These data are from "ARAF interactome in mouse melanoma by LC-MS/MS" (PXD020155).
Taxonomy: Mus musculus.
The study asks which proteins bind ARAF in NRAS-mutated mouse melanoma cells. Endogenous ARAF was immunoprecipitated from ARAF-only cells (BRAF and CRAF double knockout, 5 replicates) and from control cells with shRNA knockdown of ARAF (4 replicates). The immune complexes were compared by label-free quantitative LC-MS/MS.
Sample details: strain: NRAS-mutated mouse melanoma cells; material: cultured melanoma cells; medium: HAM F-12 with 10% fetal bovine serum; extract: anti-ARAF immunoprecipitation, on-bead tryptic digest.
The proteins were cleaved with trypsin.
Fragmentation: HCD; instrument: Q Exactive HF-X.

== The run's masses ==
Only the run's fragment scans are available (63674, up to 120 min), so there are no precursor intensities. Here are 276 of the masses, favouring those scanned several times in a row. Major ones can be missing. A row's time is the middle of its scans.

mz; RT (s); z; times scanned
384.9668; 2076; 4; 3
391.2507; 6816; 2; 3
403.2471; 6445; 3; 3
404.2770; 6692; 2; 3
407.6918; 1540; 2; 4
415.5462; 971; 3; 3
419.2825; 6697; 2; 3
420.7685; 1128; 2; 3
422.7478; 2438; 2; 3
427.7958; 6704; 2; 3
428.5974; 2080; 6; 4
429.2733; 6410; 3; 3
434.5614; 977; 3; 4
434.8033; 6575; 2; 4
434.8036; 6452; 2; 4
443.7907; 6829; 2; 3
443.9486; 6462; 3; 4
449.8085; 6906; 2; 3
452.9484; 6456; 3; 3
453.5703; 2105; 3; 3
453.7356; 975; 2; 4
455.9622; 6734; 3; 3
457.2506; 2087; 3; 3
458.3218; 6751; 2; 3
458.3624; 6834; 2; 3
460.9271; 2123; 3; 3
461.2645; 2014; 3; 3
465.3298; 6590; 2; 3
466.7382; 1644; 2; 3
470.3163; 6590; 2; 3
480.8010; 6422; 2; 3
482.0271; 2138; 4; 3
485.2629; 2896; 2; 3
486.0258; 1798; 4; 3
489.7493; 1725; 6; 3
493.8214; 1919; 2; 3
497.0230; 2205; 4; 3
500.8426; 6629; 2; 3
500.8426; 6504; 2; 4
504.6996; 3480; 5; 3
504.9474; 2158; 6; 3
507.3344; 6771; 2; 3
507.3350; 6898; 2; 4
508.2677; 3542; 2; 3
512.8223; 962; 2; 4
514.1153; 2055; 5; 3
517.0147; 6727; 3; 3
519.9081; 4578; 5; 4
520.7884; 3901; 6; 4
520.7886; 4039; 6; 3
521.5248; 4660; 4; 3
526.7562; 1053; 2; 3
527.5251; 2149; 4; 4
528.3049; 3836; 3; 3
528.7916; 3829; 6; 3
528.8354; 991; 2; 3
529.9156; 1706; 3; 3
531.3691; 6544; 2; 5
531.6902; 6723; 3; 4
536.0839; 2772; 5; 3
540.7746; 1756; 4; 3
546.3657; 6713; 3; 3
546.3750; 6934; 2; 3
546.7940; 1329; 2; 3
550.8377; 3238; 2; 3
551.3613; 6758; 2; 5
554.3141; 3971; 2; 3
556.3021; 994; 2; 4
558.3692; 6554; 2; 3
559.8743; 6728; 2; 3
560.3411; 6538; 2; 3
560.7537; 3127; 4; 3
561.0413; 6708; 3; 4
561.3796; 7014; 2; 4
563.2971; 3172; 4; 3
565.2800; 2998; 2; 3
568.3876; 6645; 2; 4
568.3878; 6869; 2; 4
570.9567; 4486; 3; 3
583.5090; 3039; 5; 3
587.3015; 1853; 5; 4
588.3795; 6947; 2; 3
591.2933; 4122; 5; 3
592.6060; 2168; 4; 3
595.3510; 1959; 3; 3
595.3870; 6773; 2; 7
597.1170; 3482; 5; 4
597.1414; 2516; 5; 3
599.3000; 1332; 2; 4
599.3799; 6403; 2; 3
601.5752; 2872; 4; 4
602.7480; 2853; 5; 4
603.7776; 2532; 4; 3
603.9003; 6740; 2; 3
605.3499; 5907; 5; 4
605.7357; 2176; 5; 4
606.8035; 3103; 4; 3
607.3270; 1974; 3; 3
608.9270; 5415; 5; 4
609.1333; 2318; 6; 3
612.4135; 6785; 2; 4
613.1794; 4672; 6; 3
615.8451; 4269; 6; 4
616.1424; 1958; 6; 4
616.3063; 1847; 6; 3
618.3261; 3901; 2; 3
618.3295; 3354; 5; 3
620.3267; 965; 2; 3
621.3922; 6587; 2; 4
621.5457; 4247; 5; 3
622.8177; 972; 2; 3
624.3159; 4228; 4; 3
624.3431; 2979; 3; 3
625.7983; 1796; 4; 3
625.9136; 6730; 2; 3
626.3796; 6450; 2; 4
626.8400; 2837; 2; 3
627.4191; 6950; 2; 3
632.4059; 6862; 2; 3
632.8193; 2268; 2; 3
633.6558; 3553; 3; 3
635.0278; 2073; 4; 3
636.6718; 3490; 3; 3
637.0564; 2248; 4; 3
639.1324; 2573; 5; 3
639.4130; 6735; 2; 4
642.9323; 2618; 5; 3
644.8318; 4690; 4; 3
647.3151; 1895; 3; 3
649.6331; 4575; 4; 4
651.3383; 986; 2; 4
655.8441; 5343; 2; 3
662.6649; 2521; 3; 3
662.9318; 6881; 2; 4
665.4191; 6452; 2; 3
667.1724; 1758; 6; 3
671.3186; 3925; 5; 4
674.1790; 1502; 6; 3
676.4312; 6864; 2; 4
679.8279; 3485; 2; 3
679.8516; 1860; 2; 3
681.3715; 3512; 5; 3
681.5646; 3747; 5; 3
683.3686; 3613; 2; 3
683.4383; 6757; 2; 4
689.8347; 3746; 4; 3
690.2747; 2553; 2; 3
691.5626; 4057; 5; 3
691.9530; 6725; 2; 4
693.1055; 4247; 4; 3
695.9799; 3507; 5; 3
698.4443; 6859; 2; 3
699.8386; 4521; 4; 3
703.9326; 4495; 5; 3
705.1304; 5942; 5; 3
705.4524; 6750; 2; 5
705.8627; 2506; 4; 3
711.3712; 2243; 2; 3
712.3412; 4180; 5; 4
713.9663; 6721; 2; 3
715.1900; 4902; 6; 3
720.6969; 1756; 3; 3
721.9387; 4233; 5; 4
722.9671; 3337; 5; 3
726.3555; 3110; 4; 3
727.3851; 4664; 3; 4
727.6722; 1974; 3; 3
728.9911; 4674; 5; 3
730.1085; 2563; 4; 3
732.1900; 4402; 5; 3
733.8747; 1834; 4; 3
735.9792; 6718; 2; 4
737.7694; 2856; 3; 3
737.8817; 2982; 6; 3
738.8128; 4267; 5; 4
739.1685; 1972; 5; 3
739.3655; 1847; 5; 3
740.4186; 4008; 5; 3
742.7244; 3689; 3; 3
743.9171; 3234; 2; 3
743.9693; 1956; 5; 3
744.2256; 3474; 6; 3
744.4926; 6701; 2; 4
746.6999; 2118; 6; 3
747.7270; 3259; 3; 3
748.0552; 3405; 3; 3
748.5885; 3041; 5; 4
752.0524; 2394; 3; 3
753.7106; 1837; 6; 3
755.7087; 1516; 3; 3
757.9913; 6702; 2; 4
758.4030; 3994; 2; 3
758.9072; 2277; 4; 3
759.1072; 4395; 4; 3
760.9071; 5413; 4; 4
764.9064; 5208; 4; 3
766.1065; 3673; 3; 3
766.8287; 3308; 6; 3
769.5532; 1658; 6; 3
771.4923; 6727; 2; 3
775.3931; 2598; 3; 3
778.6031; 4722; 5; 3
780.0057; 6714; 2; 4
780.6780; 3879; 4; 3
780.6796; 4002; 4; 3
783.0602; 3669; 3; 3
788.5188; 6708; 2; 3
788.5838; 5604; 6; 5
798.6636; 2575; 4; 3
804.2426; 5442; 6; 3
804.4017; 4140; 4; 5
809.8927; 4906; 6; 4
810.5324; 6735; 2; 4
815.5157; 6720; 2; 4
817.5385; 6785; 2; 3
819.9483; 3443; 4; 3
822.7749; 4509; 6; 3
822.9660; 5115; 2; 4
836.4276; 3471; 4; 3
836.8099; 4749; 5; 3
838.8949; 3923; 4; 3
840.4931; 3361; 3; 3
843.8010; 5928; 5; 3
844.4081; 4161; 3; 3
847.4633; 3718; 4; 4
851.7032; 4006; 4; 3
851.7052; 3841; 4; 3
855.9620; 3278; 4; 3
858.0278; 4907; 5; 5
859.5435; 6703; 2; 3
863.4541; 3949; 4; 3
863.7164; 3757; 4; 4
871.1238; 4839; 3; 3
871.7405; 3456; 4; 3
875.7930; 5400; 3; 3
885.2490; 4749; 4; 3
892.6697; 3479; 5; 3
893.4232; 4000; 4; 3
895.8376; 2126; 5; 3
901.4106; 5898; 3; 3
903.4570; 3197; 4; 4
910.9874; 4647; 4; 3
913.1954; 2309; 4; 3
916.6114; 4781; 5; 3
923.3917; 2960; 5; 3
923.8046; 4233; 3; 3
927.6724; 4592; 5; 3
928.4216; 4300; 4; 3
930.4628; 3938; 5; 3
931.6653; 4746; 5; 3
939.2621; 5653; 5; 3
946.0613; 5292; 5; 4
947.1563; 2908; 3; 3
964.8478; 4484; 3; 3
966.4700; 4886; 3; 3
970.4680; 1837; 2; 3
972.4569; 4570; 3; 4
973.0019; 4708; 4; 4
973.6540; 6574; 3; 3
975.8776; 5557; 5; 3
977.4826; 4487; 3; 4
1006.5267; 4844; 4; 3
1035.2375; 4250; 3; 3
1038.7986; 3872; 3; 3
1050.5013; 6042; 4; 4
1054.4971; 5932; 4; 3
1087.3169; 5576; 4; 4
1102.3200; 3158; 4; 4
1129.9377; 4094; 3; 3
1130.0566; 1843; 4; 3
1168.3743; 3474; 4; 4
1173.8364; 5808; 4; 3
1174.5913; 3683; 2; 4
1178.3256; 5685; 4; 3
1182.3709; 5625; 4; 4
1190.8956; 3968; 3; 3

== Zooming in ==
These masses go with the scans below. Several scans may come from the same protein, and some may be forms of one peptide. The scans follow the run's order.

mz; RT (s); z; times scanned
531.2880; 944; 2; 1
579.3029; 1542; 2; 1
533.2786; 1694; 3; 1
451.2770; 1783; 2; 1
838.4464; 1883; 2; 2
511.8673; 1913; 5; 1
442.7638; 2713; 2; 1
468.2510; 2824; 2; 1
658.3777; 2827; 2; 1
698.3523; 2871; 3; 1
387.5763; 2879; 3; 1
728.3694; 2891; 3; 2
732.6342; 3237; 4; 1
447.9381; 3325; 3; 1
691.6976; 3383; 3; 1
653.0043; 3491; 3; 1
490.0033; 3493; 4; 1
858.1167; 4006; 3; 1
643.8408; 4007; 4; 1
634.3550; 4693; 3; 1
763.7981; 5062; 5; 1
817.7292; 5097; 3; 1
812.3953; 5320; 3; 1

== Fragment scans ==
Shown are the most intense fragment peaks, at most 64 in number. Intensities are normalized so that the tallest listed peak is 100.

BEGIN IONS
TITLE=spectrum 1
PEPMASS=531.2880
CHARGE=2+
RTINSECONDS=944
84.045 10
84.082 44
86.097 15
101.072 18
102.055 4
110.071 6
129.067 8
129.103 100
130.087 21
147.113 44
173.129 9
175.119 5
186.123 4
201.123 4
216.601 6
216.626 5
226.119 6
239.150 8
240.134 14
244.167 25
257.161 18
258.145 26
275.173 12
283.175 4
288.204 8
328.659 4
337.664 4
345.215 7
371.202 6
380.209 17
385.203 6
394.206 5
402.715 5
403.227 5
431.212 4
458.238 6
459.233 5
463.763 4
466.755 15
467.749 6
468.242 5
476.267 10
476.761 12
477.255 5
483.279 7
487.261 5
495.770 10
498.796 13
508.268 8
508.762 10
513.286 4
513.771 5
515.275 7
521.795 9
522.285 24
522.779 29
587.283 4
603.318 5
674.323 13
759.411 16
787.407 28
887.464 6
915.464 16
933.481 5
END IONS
Hits:
1. AGSSRQSIQK: confident
Fragment matches: 84.05 immonium Q-NH3 | 84.08 immonium K-NH3 | 86.10 immonium L/I | 101.07 a2 | 129.07 b2 | 129.10 y1-H2O | 130.09 y1-NH3 | 147.11 y1 | 257.16 y2-H2O | 258.15 y2-NH3 | 275.17 y2 | 328.66 b7-H2O 2+ | 337.66 b7 2+ | 385.20 b8-H2O 2+ | 394.21 b8 2+ | 458.24 b9 2+ | 459.23 b5 | 487.26 y9-NH3 2+ | 495.77 y9 2+ | 522.29 parent-H2O 2+ | 522.78 parent-NH3 2+ | 587.28 b6 | 674.32 b7 | 759.41 a8 | 787.41 b8 | 915.46 b9

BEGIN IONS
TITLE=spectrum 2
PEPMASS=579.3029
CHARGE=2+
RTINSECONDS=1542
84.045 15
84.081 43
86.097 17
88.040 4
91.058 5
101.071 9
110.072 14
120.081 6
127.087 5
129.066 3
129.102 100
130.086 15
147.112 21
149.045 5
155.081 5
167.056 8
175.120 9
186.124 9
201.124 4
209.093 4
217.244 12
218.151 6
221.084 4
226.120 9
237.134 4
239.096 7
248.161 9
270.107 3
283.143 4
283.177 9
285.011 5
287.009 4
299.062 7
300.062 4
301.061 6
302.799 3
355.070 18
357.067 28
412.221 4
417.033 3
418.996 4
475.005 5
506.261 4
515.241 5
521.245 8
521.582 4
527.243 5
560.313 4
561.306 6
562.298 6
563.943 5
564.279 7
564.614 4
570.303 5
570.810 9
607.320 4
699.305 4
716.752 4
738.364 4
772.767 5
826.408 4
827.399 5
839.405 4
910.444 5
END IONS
Hits:
1. PGKECVQPATK: likely
Fragment matches: 84.05 immonium E-H2O | 84.08 immonium K-NH3 | 101.07 immonium Q | 127.09 a2 | 129.10 y1-H2O | 130.09 y1-NH3 | 147.11 y1 | 155.08 b2 | 248.16 y2 | 283.18 b3 | 412.22 b4 | 570.30 parent-H2O 2+ | 839.41 b8 | 910.44 b9

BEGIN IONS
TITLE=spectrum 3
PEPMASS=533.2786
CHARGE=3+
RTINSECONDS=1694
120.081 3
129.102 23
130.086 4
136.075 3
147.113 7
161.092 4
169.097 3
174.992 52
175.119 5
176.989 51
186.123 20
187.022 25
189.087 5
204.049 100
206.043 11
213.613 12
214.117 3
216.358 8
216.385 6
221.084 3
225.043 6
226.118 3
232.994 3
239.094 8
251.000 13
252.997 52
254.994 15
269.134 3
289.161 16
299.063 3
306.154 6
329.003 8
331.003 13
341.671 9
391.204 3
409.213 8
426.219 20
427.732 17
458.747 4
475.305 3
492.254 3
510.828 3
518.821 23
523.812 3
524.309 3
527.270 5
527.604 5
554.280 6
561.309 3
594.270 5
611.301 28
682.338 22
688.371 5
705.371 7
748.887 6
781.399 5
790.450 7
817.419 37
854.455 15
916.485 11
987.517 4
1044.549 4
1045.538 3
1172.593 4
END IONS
Hits:
1. TSFRPVEVAGQHGGR: confident
Fragment matches: 120.08 immonium F | 161.09 a2 | 175.12 y1 | 189.09 b2 | 213.61 y4 2+ | 214.12 y4 2+ isotope | 269.13 y5-NH3 2+ | 289.16 y3 | 306.15 y6 2+ | 341.67 y7 2+ | 391.20 y8 2+ | 409.21 b7 2+ | 426.22 y4 | 458.75 b8 2+ | 492.25 b4 | 527.27 parent-H2O 3+ | 527.60 parent-NH3 3+ | 554.28 y5 | 594.27 y6-NH3 | 611.30 y6 | 682.34 y7 | 688.37 b6 | 705.37 y13 2+ | 748.89 y14 2+ | 781.40 y8 | 817.42 b7 | 916.49 b8 | 987.52 b9 | 1044.55 b10 | 1172.59 b11

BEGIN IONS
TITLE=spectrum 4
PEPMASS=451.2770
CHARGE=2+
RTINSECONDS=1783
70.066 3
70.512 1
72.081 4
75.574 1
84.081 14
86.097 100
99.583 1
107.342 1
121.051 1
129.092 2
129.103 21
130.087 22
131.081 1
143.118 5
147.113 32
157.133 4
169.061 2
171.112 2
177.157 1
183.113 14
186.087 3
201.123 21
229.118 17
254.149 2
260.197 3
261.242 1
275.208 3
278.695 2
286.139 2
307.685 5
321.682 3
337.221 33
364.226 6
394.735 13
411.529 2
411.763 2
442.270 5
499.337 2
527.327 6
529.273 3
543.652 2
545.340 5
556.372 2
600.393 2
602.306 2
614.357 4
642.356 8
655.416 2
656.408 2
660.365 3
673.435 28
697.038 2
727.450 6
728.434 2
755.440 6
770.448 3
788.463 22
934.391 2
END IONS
Hits:
1. LDGSRLIK: confident
Fragment matches: 84.08 immonium K-NH3 | 86.10 immonium L/I | 129.10 y1-H2O | 130.09 y1-NH3 | 147.11 y1 | 201.12 a2 | 229.12 b2 | 260.20 y2 | 286.14 b3 | 321.68 b6 2+ | 337.22 y6 2+ | 394.74 y7 2+ | 442.27 parent-H2O 2+ | 529.27 b5 | 614.36 a6 | 642.36 b6 | 656.41 y6-NH3 | 673.44 y6 | 727.45 a7 | 755.44 b7 | 770.45 y7-H2O | 788.46 y7

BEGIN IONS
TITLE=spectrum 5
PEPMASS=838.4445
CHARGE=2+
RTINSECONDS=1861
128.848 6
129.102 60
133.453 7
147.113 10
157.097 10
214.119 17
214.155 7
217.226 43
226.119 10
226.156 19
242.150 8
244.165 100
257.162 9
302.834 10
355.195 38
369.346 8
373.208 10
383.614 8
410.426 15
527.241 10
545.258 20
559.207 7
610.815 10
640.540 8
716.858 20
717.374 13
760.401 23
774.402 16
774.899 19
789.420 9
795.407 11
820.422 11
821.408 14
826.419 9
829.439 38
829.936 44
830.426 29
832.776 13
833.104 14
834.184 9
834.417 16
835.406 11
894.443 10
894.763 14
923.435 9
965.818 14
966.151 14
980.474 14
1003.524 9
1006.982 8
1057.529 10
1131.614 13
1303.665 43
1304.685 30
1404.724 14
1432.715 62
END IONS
Hits:
1. GVGASGSFRLAKGDEPK: confident
Fragment matches: 129.10 a2 | 147.11 y1 | 157.10 b2 | 214.12 b3 | 226.16 y2-H2O | 244.17 y2 | 257.16 int AKG | 355.20 y3-H2O | 373.21 y3 | 527.24 y5-H2O | 545.26 y5 | 716.86 b15 2+ | 760.40 y15 2+ | 829.44 parent-H2O 2+ | 829.94 parent-NH3 2+ | 1003.52 b11 | 1131.61 b12 | 1303.67 b14 | 1304.69 y12 | 1404.72 a15 | 1432.72 b15

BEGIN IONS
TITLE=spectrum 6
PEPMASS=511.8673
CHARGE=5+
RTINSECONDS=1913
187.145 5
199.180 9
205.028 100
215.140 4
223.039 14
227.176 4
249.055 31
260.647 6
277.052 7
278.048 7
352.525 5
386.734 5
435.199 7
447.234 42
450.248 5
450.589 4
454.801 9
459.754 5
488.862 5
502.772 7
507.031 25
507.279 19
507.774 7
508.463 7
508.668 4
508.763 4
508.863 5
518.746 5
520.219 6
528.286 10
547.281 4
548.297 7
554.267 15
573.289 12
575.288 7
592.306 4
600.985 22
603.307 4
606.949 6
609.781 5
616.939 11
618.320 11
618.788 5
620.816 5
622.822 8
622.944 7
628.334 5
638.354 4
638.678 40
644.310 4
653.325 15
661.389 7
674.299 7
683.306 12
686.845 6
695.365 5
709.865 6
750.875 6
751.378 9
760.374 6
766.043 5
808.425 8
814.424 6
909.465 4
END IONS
Hits:
1. DGRTSFRPVEVAGQHGGRSAETLK: probable
Fragment matches: 352.53 y10 3+ | 459.75 y9 2+ | 488.86 y23 5+ | 508.46 parent-NH3 5+ | 508.67 parent-NH3 5+ isotope | 508.76 b9 2+ | 508.86 parent-NH3 5+ 2nd isotope | 528.29 y10 2+ | 573.29 b10 2+ | 592.31 y11 2+ | 620.82 y12 2+ | 622.82 b11 2+ | 686.85 b13 2+ | 750.88 b14 2+ | 751.38 b14 2+ isotope | 766.04 b22 3+

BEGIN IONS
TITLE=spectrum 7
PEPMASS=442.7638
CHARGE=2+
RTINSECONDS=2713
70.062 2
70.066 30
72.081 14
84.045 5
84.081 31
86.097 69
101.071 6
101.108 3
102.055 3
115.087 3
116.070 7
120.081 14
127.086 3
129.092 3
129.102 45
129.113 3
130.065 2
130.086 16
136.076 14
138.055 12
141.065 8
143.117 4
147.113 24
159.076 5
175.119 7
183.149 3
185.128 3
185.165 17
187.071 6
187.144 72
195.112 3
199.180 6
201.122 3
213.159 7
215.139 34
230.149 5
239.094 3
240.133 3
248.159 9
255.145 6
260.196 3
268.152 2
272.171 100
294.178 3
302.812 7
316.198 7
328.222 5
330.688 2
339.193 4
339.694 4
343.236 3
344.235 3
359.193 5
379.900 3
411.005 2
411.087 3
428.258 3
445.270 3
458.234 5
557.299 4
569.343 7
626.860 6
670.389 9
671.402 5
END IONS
Hits:
1. TLLVADPR: probable
Fragment matches: 70.07 immonium P | 72.08 immonium V | 86.10 immonium L/I | 129.11 immonium R | 159.08 int AD-CO | 175.12 y1 | 185.17 int LV-CO | 187.07 int AD | 187.14 a2 | 213.16 int LV | 215.14 b2 | 255.15 y2-NH3 | 272.17 y2 | 328.22 b3 | 458.23 y4 | 557.30 y5 | 670.39 y6

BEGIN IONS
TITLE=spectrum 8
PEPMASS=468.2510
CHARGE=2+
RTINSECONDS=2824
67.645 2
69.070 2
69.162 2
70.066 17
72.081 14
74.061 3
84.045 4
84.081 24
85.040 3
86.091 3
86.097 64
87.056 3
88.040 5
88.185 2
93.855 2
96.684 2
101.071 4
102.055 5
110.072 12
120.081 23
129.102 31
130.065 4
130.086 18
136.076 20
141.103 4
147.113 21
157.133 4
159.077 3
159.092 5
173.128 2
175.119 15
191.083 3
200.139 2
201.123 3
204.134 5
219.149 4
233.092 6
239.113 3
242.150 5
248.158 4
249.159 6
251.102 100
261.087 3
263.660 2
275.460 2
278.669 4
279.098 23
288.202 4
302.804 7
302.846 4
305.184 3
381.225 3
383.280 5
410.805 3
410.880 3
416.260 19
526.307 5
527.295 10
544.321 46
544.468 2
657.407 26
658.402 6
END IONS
Hits:
1. DYIQQLR: confident
Fragment matches: 84.05 immonium Q-NH3 | 86.10 immonium L/I | 88.04 a1 | 101.07 immonium Q | 136.08 immonium Y | 175.12 y1 | 242.15 int IQ | 251.10 a2 | 261.09 b2-H2O | 279.10 b2 | 288.20 y2 | 416.26 y3 | 526.31 y4-H2O | 527.30 y4-NH3 | 544.32 y4 | 657.41 y5

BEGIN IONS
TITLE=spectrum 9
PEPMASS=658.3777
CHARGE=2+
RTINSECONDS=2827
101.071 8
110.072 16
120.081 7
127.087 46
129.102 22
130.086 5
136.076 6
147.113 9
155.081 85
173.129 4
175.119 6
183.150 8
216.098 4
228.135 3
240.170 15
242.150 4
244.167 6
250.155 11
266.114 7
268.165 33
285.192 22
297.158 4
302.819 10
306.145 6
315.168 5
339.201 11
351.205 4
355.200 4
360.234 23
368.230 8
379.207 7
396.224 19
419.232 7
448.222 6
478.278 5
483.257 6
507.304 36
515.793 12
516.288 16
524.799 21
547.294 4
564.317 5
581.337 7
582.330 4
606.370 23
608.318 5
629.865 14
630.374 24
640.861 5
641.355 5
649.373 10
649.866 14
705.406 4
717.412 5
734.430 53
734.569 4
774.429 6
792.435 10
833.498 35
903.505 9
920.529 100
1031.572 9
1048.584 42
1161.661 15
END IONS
Hits:
1. GPLQSVQVFGRK: confident
Fragment matches: 101.07 immonium Q | 120.08 immonium F | 127.09 a2 | 129.10 y1-H2O | 130.09 y1-NH3 | 147.11 y1 | 155.08 b2 | 216.10 int QS | 228.14 int VQ | 240.17 a3 | 242.15 int LQ | 250.16 b3-H2O | 268.17 b3 | 315.17 int QSV | 339.20 int PLQ | 360.23 y3 | 368.23 a4 | 396.22 b4 | 483.26 b5 | 507.30 y4 | 515.79 y9-H2O 2+ | 516.29 y9-NH3 2+ | 524.80 y9 2+ | 564.32 b6-H2O | 581.34 y10 2+ | 582.33 b6 | 606.37 y5 | 629.87 y11 2+ | 649.37 parent-H2O 2+ | 649.87 parent-NH3 2+ | 734.43 y6 | 833.50 y7 | 903.51 y8-NH3 | 920.53 y8 | 1031.57 y9-NH3 | 1048.58 y9 | 1161.66 y10

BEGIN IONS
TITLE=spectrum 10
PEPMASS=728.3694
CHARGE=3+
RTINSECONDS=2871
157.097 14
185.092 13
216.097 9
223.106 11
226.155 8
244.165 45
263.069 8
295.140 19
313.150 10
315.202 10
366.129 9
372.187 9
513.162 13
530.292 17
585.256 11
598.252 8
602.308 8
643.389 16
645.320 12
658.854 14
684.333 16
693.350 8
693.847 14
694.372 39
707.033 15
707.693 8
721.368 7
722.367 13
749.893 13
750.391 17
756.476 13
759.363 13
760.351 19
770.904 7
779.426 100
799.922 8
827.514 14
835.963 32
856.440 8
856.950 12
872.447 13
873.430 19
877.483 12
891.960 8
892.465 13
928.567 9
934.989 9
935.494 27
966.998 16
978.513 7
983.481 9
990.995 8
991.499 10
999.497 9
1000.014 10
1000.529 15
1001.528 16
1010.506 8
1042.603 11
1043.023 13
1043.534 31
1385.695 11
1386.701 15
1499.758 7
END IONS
Hits:
1. YSDM(+15.99)IVAAIQAEKNRAGSSR: probable
Fragment matches: 216.10 int AGS | 223.11 a2 | 366.13 b3 | 372.19 int EKN | 513.16 b4 | 602.31 y11 2+ | 658.85 y12 2+ | 694.37 y13 2+ | 707.03 parent-CH4SO 3+ | 721.37 y14-NH3 2+ | 722.37 parent-H2O 3+ | 770.90 y15-NH3 2+ | 779.43 y15 2+ | 835.96 y16 2+ | 967.00 y18 2+ | 978.51 y19-CH4SO 2+ | 1010.51 y19 2+

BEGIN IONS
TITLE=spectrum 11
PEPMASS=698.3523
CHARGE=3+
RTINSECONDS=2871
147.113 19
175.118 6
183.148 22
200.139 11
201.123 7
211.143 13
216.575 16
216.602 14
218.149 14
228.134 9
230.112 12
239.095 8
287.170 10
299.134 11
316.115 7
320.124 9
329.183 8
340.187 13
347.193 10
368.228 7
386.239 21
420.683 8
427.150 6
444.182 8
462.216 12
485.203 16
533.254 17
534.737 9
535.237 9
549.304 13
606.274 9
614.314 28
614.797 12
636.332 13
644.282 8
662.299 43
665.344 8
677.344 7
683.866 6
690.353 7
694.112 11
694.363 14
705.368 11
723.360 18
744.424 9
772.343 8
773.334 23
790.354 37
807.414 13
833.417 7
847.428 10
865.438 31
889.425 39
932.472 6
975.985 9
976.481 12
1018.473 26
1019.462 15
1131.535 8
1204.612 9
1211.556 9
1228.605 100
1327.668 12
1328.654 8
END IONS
Hits:
1. AASSYSAKVPLEVQEADEAK: confident
Fragment matches: 147.11 y1 | 183.15 int PL-CO | 200.14 y2-H2O | 201.12 y2-NH3 | 211.14 int PL | 218.15 y2 | 228.13 int VQ | 230.11 b3 | 287.17 int SAK | 299.13 b4-H2O | 316.12 int EAD | 329.18 y3-H2O | 340.19 int PLE | 347.19 y3 | 386.24 int SAKV | 462.22 y4 | 533.25 y5 | 614.80 y11 2+ | 644.28 y6-H2O | 662.30 y6 | 772.34 y7-H2O | 773.33 y7-NH3 | 790.35 y7 | 807.41 y15 2+ | 847.43 b9-H2O | 865.44 b9 | 889.43 y8 | 932.47 y17 2+ | 975.99 y18 2+ | 976.48 y18 2+ isotope | 1018.47 y9 | 1131.54 y10 | 1204.61 b12 | 1211.56 y11-NH3 | 1228.61 y11 | 1327.67 y12

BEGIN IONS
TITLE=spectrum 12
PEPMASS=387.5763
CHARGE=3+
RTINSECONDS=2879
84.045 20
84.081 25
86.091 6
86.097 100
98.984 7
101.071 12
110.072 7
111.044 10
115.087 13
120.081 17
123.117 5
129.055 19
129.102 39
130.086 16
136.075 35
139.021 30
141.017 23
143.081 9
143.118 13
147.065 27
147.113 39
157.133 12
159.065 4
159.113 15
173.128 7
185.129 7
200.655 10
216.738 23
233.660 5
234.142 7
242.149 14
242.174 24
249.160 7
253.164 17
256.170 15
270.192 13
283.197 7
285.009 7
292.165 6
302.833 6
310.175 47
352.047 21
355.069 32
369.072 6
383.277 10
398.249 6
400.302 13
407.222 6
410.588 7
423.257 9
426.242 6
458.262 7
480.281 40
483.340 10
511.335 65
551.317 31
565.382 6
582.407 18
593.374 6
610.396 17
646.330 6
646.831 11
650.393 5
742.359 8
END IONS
Hits:
1. IRIQVAGIYK: confident
Fragment matches: 84.05 immonium Q-NH3 | 84.08 immonium K-NH3 | 86.10 immonium L/I | 101.07 immonium Q | 129.10 y1-H2O | 130.09 y1-NH3 | 136.08 immonium Y | 147.11 y1 | 242.15 int IQ | 253.16 b2-NH3 | 256.17 b4 2+ | 270.19 b2 | 292.17 y2-H2O | 310.18 y2 | 383.28 b3 | 398.25 int RIQ | 423.26 y3 | 480.28 y4 | 483.34 a4 | 511.34 b4 | 551.32 y5 | 582.41 a5 | 593.37 b5-NH3 | 610.40 b5 | 650.39 y6

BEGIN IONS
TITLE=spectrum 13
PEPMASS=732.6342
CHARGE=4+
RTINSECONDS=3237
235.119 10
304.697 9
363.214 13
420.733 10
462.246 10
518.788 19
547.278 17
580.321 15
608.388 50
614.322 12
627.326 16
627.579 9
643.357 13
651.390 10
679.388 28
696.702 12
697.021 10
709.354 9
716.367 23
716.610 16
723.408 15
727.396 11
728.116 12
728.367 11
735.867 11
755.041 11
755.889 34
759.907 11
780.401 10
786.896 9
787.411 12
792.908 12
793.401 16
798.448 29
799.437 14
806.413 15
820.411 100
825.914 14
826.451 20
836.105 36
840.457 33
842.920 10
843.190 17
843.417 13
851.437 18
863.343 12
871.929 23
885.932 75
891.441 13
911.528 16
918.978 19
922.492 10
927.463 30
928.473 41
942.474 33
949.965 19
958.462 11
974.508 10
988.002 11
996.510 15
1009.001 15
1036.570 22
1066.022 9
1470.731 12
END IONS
Hits:
1. SRQELIALYGYDIRSAHNPDDIKPR: probable
Fragment matches: 420.73 y7 2+ | 614.32 b5 | 696.70 b18 3+ | 727.40 b6 | 728.37 parent-NH3 4+ | 759.91 y13 2+ | 798.45 b7 | 840.46 y7 | 843.42 b22 3+ | 911.53 b8 | 918.98 b16 2+ | 927.46 y16 2+ | 1009.00 y17 2+

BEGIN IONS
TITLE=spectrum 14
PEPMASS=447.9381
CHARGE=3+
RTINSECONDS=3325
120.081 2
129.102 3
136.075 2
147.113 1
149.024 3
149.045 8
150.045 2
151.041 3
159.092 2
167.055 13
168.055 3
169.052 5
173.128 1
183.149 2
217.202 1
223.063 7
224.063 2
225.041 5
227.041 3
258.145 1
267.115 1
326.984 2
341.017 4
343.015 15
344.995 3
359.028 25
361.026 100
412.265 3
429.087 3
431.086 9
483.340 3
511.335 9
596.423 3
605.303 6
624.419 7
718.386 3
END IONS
Hits:
1. RVVGVLLGSWQK: probable
Fragment matches: 120.08 b2-NH3 2+ | 129.10 y1-H2O | 147.11 y1 | 159.09 immonium W | 258.15 y2-NH3 | 412.27 b4 | 483.34 a5 | 511.34 b5 | 596.42 a6 | 605.30 y5 | 624.42 b6 | 718.39 y6

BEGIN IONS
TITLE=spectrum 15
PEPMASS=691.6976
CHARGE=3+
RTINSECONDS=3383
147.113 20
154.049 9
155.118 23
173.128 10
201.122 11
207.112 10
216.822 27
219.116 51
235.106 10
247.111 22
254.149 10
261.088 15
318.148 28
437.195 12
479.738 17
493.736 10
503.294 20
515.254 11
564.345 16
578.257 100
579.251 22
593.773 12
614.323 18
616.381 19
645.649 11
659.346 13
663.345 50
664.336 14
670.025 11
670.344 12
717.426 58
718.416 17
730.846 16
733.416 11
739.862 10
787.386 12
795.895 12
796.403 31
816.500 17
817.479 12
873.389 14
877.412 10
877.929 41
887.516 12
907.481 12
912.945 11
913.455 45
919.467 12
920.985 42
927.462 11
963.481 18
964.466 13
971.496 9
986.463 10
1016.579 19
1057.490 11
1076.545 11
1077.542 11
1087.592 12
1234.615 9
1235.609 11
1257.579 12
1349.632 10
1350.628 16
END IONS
Hits:
1. MEVDRQNLAEAVTLAERK: confident
Fragment matches: 147.11 y1 | 261.09 b2 | 437.20 b7 2+ | 493.74 b8 2+ | 503.29 y4 | 593.77 b10 2+ | 616.38 y5 | 717.43 y6 | 816.50 y7 | 873.39 b7 | 877.41 b16-NH3 2+ | 887.52 y8 | 971.50 y17 2+ | 986.46 b8 | 1016.58 y9 | 1057.49 b9 | 1087.59 y10 | 1257.58 b11
Likely interfering peptide: M(+15.99)VAYLQDSALDDERLTSK/3 at m/z 691.01, with 247.11 b2 | 318.15 b3 | 733.42 y6 | 1076.55 y9 | 1234.62 y11

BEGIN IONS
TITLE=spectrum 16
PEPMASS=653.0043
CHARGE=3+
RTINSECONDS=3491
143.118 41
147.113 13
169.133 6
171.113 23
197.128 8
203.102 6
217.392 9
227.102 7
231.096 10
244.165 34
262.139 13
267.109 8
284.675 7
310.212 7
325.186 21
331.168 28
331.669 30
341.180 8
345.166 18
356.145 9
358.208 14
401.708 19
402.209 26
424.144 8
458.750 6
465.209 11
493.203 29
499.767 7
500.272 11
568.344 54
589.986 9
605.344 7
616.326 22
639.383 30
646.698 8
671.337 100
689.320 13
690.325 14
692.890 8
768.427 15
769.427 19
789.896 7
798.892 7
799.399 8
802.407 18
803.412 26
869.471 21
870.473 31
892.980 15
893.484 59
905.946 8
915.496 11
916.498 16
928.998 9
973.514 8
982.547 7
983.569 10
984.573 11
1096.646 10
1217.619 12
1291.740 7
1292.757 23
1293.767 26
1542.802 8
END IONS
Hits:
1. RSRGFGFVTFADPASVDK: probable
Fragment matches: 147.11 y1 | 262.14 y2 | 616.33 y6 | 671.34 b12 2+ | 789.90 b15-H2O 2+ | 798.89 b15 2+ | 799.40 b15 2+ isotope | 905.95 b17 2+
Likely interfering peptide: VAPEEHPVLLTEAPLNPK/3 at m/z 652.03, with 171.11 b2 | 244.17 y2 | 358.21 y3 | 568.34 y5 | 639.38 y6 | 768.43 y7 | 869.47 y8

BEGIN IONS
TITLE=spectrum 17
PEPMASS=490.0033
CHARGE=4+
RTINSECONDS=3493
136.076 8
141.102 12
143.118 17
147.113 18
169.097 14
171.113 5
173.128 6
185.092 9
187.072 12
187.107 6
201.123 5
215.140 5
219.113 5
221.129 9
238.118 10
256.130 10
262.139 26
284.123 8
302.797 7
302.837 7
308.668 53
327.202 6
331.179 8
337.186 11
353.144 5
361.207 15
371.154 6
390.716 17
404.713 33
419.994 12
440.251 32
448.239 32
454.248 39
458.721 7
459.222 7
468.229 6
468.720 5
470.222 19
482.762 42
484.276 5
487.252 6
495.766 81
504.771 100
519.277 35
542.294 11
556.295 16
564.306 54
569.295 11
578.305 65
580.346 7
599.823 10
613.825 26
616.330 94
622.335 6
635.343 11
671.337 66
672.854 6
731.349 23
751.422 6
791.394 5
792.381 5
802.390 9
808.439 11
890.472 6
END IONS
Same neutral mass as scan 16, in a different charge state and at about the same time. Recurring here: that scan's b12 2+, y1, y2 and y6.
Hits:
1. RSRGFGFVTFADPASVDK: confident
Fragment matches: 141.10 int PA-CO | 147.11 y1 | 169.10 int PA | 173.13 int VT-CO | 187.07 int AD | 187.11 int SV | 201.12 int VT | 219.11 int FA | 238.12 int PAS-H2O | 256.13 int PAS | 262.14 y2 | 284.12 int ADP | 308.67 y6 2+ | 331.18 b6 2+ | 361.21 y3 | 371.15 int DPAS | 404.71 b7 2+ | 448.24 y4 | 454.25 b8 2+ | 470.22 int PASVD | 495.77 b9-H2O 2+ | 504.77 b9 2+ | 519.28 y5 | 569.30 b10-H2O 2+ | 578.31 b10 2+ | 613.83 b11 2+ | 616.33 y6 | 671.34 b12 2+ | 731.35 y7 | 791.39 b7-NH3 | 802.39 y8

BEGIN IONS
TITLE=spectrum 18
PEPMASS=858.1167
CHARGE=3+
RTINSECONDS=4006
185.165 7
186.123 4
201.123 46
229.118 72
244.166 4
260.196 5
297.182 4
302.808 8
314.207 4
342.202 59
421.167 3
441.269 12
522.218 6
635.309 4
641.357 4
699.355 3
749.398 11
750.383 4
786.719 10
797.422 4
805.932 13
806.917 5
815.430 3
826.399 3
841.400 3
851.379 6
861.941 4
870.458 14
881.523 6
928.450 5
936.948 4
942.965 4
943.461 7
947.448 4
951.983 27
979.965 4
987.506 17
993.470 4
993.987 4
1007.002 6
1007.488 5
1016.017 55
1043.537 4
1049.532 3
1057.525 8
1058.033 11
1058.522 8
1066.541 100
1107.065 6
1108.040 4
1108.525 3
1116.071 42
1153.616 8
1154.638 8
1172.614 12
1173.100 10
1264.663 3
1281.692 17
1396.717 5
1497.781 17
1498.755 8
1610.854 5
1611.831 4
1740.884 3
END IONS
Hits:
1. DLLVTGAYEITDQSGGAGGLRTHLK: confident
Fragment matches: 201.12 a2 | 229.12 b2 | 260.20 y2 | 314.21 a3 | 342.20 b3 | 441.27 b4 | 641.36 y13 2+ | 749.40 y15 2+ | 797.42 y16-NH3 2+ | 805.93 y16 2+ | 815.43 b8-H2O | 861.94 y17-NH3 2+ | 870.46 y17 2+ | 881.52 y8 | 942.97 y18-H2O 2+ | 943.46 y18-NH3 2+ | 951.98 y18 2+ | 987.51 y19 2+ | 1007.00 y20-H2O 2+ | 1007.49 y20-NH3 2+ | 1016.02 y20 2+ | 1057.53 y21-H2O 2+ | 1058.03 y21-NH3 2+ | 1066.54 y21 2+ | 1107.07 y22-H2O 2+ | 1116.07 y22 2+ | 1172.61 y23 2+ | 1264.66 y13-NH3 | 1281.69 y13 | 1396.72 y14 | 1497.78 y15 | 1610.85 y16

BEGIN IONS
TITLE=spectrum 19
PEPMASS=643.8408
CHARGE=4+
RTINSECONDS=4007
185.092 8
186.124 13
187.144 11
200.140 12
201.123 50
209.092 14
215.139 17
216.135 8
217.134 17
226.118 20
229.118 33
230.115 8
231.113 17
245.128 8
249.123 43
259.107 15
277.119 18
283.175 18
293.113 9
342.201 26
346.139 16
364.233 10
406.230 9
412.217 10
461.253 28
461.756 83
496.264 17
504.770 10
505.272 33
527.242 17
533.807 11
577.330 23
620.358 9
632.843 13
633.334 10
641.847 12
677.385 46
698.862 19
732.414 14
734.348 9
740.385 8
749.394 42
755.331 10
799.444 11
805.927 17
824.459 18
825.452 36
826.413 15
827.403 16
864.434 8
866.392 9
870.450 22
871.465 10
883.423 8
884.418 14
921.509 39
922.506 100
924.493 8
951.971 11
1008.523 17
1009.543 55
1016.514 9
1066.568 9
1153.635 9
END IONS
Same neutral mass as scan 18, in a different charge state and at about the same time. The peaks in common include that scan's b2, b3, y15 2+, y16 2+, y17 2+ and y18 2+.
Hits:
1. DLLVTGAYEITDQSGGAGGLRTHLK: probable
Fragment matches: 201.12 a2 | 229.12 b2 | 342.20 b3 | 533.81 y11 2+ | 577.33 y12 2+ | 632.84 y13-NH3 2+ | 698.86 y14 2+ | 740.39 y15-H2O 2+ | 749.39 y15 2+ | 805.93 y16 2+ | 870.45 y17 2+ | 951.97 y18 2+ | 1153.64 y12

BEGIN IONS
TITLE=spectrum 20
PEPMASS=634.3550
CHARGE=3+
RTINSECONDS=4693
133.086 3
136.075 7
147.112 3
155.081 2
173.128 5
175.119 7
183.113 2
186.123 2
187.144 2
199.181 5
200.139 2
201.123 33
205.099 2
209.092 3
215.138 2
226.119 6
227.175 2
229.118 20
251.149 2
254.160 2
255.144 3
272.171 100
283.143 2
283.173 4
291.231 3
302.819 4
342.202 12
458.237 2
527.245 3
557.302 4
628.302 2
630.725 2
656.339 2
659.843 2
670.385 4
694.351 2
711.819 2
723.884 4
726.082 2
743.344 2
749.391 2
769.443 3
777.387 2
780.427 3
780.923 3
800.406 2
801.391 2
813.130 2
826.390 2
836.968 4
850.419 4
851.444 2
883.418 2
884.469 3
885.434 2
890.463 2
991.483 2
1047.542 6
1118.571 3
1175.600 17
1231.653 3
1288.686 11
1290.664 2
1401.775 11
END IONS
Compared with scan 7, the neutral mass is about 1016.53 Da heavier. Recurring here: that scan's y1, y2, y4, y5 and y6. Moved by the same mass: that scan's b2 to 1231.65 (b10 here).
Hits:
1. DILIQYDRTLLVADPR: confident
Fragment matches: 136.08 immonium Y | 175.12 y1 | 187.14 int TL-CO | 199.18 int IL-CO | 201.12 a2 | 215.14 int TL | 227.18 int IL | 229.12 b2 | 254.16 y2-H2O | 255.14 y2-NH3 | 272.17 y2 | 342.20 b3 | 458.24 y4 | 557.30 y5 | 670.39 y6 | 723.88 y12 2+ | 780.43 y13 2+ | 780.92 y13 2+ isotope | 836.97 y14 2+ | 1118.57 b9 | 1231.65 b10

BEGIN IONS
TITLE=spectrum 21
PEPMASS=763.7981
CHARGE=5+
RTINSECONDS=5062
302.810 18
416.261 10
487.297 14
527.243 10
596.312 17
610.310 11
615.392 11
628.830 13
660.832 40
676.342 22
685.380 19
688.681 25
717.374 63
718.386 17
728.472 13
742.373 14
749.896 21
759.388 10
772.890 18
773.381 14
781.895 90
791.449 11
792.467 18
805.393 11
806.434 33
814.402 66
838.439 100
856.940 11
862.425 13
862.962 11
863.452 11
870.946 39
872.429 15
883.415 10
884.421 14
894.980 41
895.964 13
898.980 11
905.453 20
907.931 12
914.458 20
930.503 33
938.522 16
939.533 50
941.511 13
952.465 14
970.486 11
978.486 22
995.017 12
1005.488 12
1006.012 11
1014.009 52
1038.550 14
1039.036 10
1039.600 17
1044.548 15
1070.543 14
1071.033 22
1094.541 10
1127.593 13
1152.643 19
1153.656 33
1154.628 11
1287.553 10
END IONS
Hits:
1. IVKPNGEKPDEFESGISQALLELEM(+15.99)NSDLKAQLR: probable
Fragment matches: 416.26 y3 | 487.30 y4 | 596.31 y10 2+ | 615.39 y5 | 628.83 y11-CH4SO 2+ | 660.83 y11 2+ | 676.34 b19 3+ | 717.37 y12 2+ | 728.47 y6 | 742.37 b13 2+ | 749.90 y13-CH4SO 2+ | 772.89 y13-H2O 2+ | 773.38 y13-NH3 2+ | 781.90 y13 2+ | 805.39 b15-H2O 2+ | 806.43 y14-CH4SO 2+ | 814.40 b15 2+ | 838.44 y14 2+ | 862.43 b16-NH3 2+ | 870.95 b16 2+ | 894.98 y15 2+ | 905.45 b17-H2O 2+ | 914.46 b17 2+ | 930.50 y16 2+ | 978.49 b18 2+ | 1005.49 b19-NH3 2+ | 1014.01 b19 2+ | 1070.54 b20 2+

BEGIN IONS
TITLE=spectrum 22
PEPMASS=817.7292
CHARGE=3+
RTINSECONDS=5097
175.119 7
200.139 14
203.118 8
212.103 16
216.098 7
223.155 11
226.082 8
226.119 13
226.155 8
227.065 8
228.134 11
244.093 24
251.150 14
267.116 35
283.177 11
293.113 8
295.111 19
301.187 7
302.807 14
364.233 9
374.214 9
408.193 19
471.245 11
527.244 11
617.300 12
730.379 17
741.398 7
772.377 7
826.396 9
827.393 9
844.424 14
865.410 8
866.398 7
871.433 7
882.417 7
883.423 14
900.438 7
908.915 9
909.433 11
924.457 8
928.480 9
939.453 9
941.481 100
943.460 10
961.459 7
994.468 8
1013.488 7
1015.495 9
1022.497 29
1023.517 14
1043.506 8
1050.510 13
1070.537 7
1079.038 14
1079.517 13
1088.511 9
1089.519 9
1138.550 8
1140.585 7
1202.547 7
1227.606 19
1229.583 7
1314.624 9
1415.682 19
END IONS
Hits:
1. M(+15.99)FIGGLSWQTSPDSLRDYFSK: probable
Fragment matches: 228.13 int IGG | 267.12 a2 | 295.11 b2 | 408.19 b3 | 527.24 y4-NH3 | 617.30 b6-H2O | 772.38 y13 2+ | 865.41 y14 2+ | 908.92 y15 2+ | 928.48 y7 | 1013.49 y18-H2O 2+ | 1022.50 y18 2+ | 1070.54 y19-NH3 2+ | 1079.04 y19 2+ | 1227.61 y10 | 1314.62 y11 | 1415.68 y12

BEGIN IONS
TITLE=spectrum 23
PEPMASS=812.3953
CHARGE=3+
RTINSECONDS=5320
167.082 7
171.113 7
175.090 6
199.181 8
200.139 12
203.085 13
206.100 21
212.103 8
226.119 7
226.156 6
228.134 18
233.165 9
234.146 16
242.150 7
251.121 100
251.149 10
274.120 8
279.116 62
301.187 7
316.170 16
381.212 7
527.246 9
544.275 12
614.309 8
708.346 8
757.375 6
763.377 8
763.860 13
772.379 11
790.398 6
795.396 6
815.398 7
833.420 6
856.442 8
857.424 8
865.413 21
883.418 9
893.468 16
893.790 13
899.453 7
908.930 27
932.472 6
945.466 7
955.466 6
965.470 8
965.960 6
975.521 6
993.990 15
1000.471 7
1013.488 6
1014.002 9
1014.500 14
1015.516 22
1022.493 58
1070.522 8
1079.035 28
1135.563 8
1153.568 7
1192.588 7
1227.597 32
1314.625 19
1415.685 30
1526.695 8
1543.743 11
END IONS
Against scan 22, the neutral mass is about 16.00 Da lighter. The peaks in common include scan 22's y10, y11, y12, y13 2+, y14 2+, y15 2+, y18 2+ and y19 2+. Shifted by that mass: scan 22's b2 to 279.12.
Hits:
1. MFIGGLSWQTSPDSLRDYFSK: confident
Fragment matches: 171.11 int IG | 228.13 int IGG | 234.15 y2 | 251.12 a2 | 274.12 int SW | 279.12 b2 | 381.21 y3 | 527.25 y4-NH3 | 544.28 y4 | 614.31 y10 2+ | 708.35 y12 2+ | 763.38 y13-H2O 2+ | 763.86 y13-NH3 2+ | 772.38 y13 2+ | 815.40 y6 | 865.41 y14 2+ | 908.93 y15 2+ | 965.47 y16 2+ | 993.99 y17 2+ | 1013.49 y18-H2O 2+ | 1015.52 y8 | 1022.49 y18 2+ | 1070.52 y19-NH3 2+ | 1079.04 y19 2+ | 1227.60 y10 | 1314.63 y11 | 1415.69 y12 | 1526.70 y13-NH3 | 1543.74 y13

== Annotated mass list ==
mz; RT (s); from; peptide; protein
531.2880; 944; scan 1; AGSSRQSIQK; H1-0
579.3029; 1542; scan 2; PGKECVQPATK (uncertain); Atp2a2, if the peptide is right
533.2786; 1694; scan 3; TSFRPVEVAGQHGGR; Casc3
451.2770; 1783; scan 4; LDGSRLIK; Rps7
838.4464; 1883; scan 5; GVGASGSFRLAKGDEPK; H1-0
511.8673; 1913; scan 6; DGRTSFRPVEVAGQHGGRSAETLK; Casc3
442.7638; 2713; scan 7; TLLVADPR; Rps16
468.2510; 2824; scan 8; DYIQQLR; Mrpl22
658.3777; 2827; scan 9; GPLQSVQVFGRK; Rps16
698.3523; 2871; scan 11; AASSYSAKVPLEVQEADEAK; Vars1
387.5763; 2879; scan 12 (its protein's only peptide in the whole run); IRIQVAGIYK; Brms1 (rests on one peptide)
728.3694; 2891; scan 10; YSDM(+15.99)IVAAIQAEKNRAGSSR; H1-0
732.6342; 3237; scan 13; SRQELIALYGYDIRSAHNPDDIKPR; Casc3
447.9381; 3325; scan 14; RVVGVLLGSWQK; Psmd7
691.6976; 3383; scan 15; MEVDRQNLAEAVTLAERK; Golga5
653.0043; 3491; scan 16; RSRGFGFVTFADPASVDK; Msi2
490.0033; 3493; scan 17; RSRGFGFVTFADPASVDK; Msi2
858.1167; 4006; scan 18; DLLVTGAYEITDQSGGAGGLRTHLK; Tmed10
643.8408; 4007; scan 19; DLLVTGAYEITDQSGGAGGLRTHLK; Tmed10
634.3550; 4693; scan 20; DILIQYDRTLLVADPR; Rps16
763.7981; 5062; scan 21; IVKPNGEKPDEFESGISQALLELEM(+15.99)NSDLKAQLR; Rps7
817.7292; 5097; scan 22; M(+15.99)FIGGLSWQTSPDSLRDYFSK; Msi2
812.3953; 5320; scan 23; MFIGGLSWQTSPDSLRDYFSK; Msi2

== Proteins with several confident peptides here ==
- Scans 1, 5 and 10: 3 peptides of Histone H1.0 (H1-0, P10922). These scans cover residues 28-52 and 86-102 of its 194 residues.
- Scans 3, 6 and 13: 3 peptides of Protein CASC3 (Casc3, Q8K3W3). These scans cover residues 229-253 and 318-341 of its 698 residues.
- Scans 4 and 21: 2 peptides of Small ribosomal subunit protein eS7 (Rps7, P62082). These scans cover residues 8-41 and 148-155 of its 194 residues.
- Scans 7, 9 and 20: 3 peptides of Small ribosomal subunit protein uS9 (Rps16, P14131). These scans cover residues 5-16 and 110-125 of its 146 residues.
- Scans 16, 17, 22 and 23: 2 peptides of RNA-binding protein Musashi homolog 2 (Msi2, Q920Q6). These scans cover residues 23-43 and 60-77 of its 346 residues.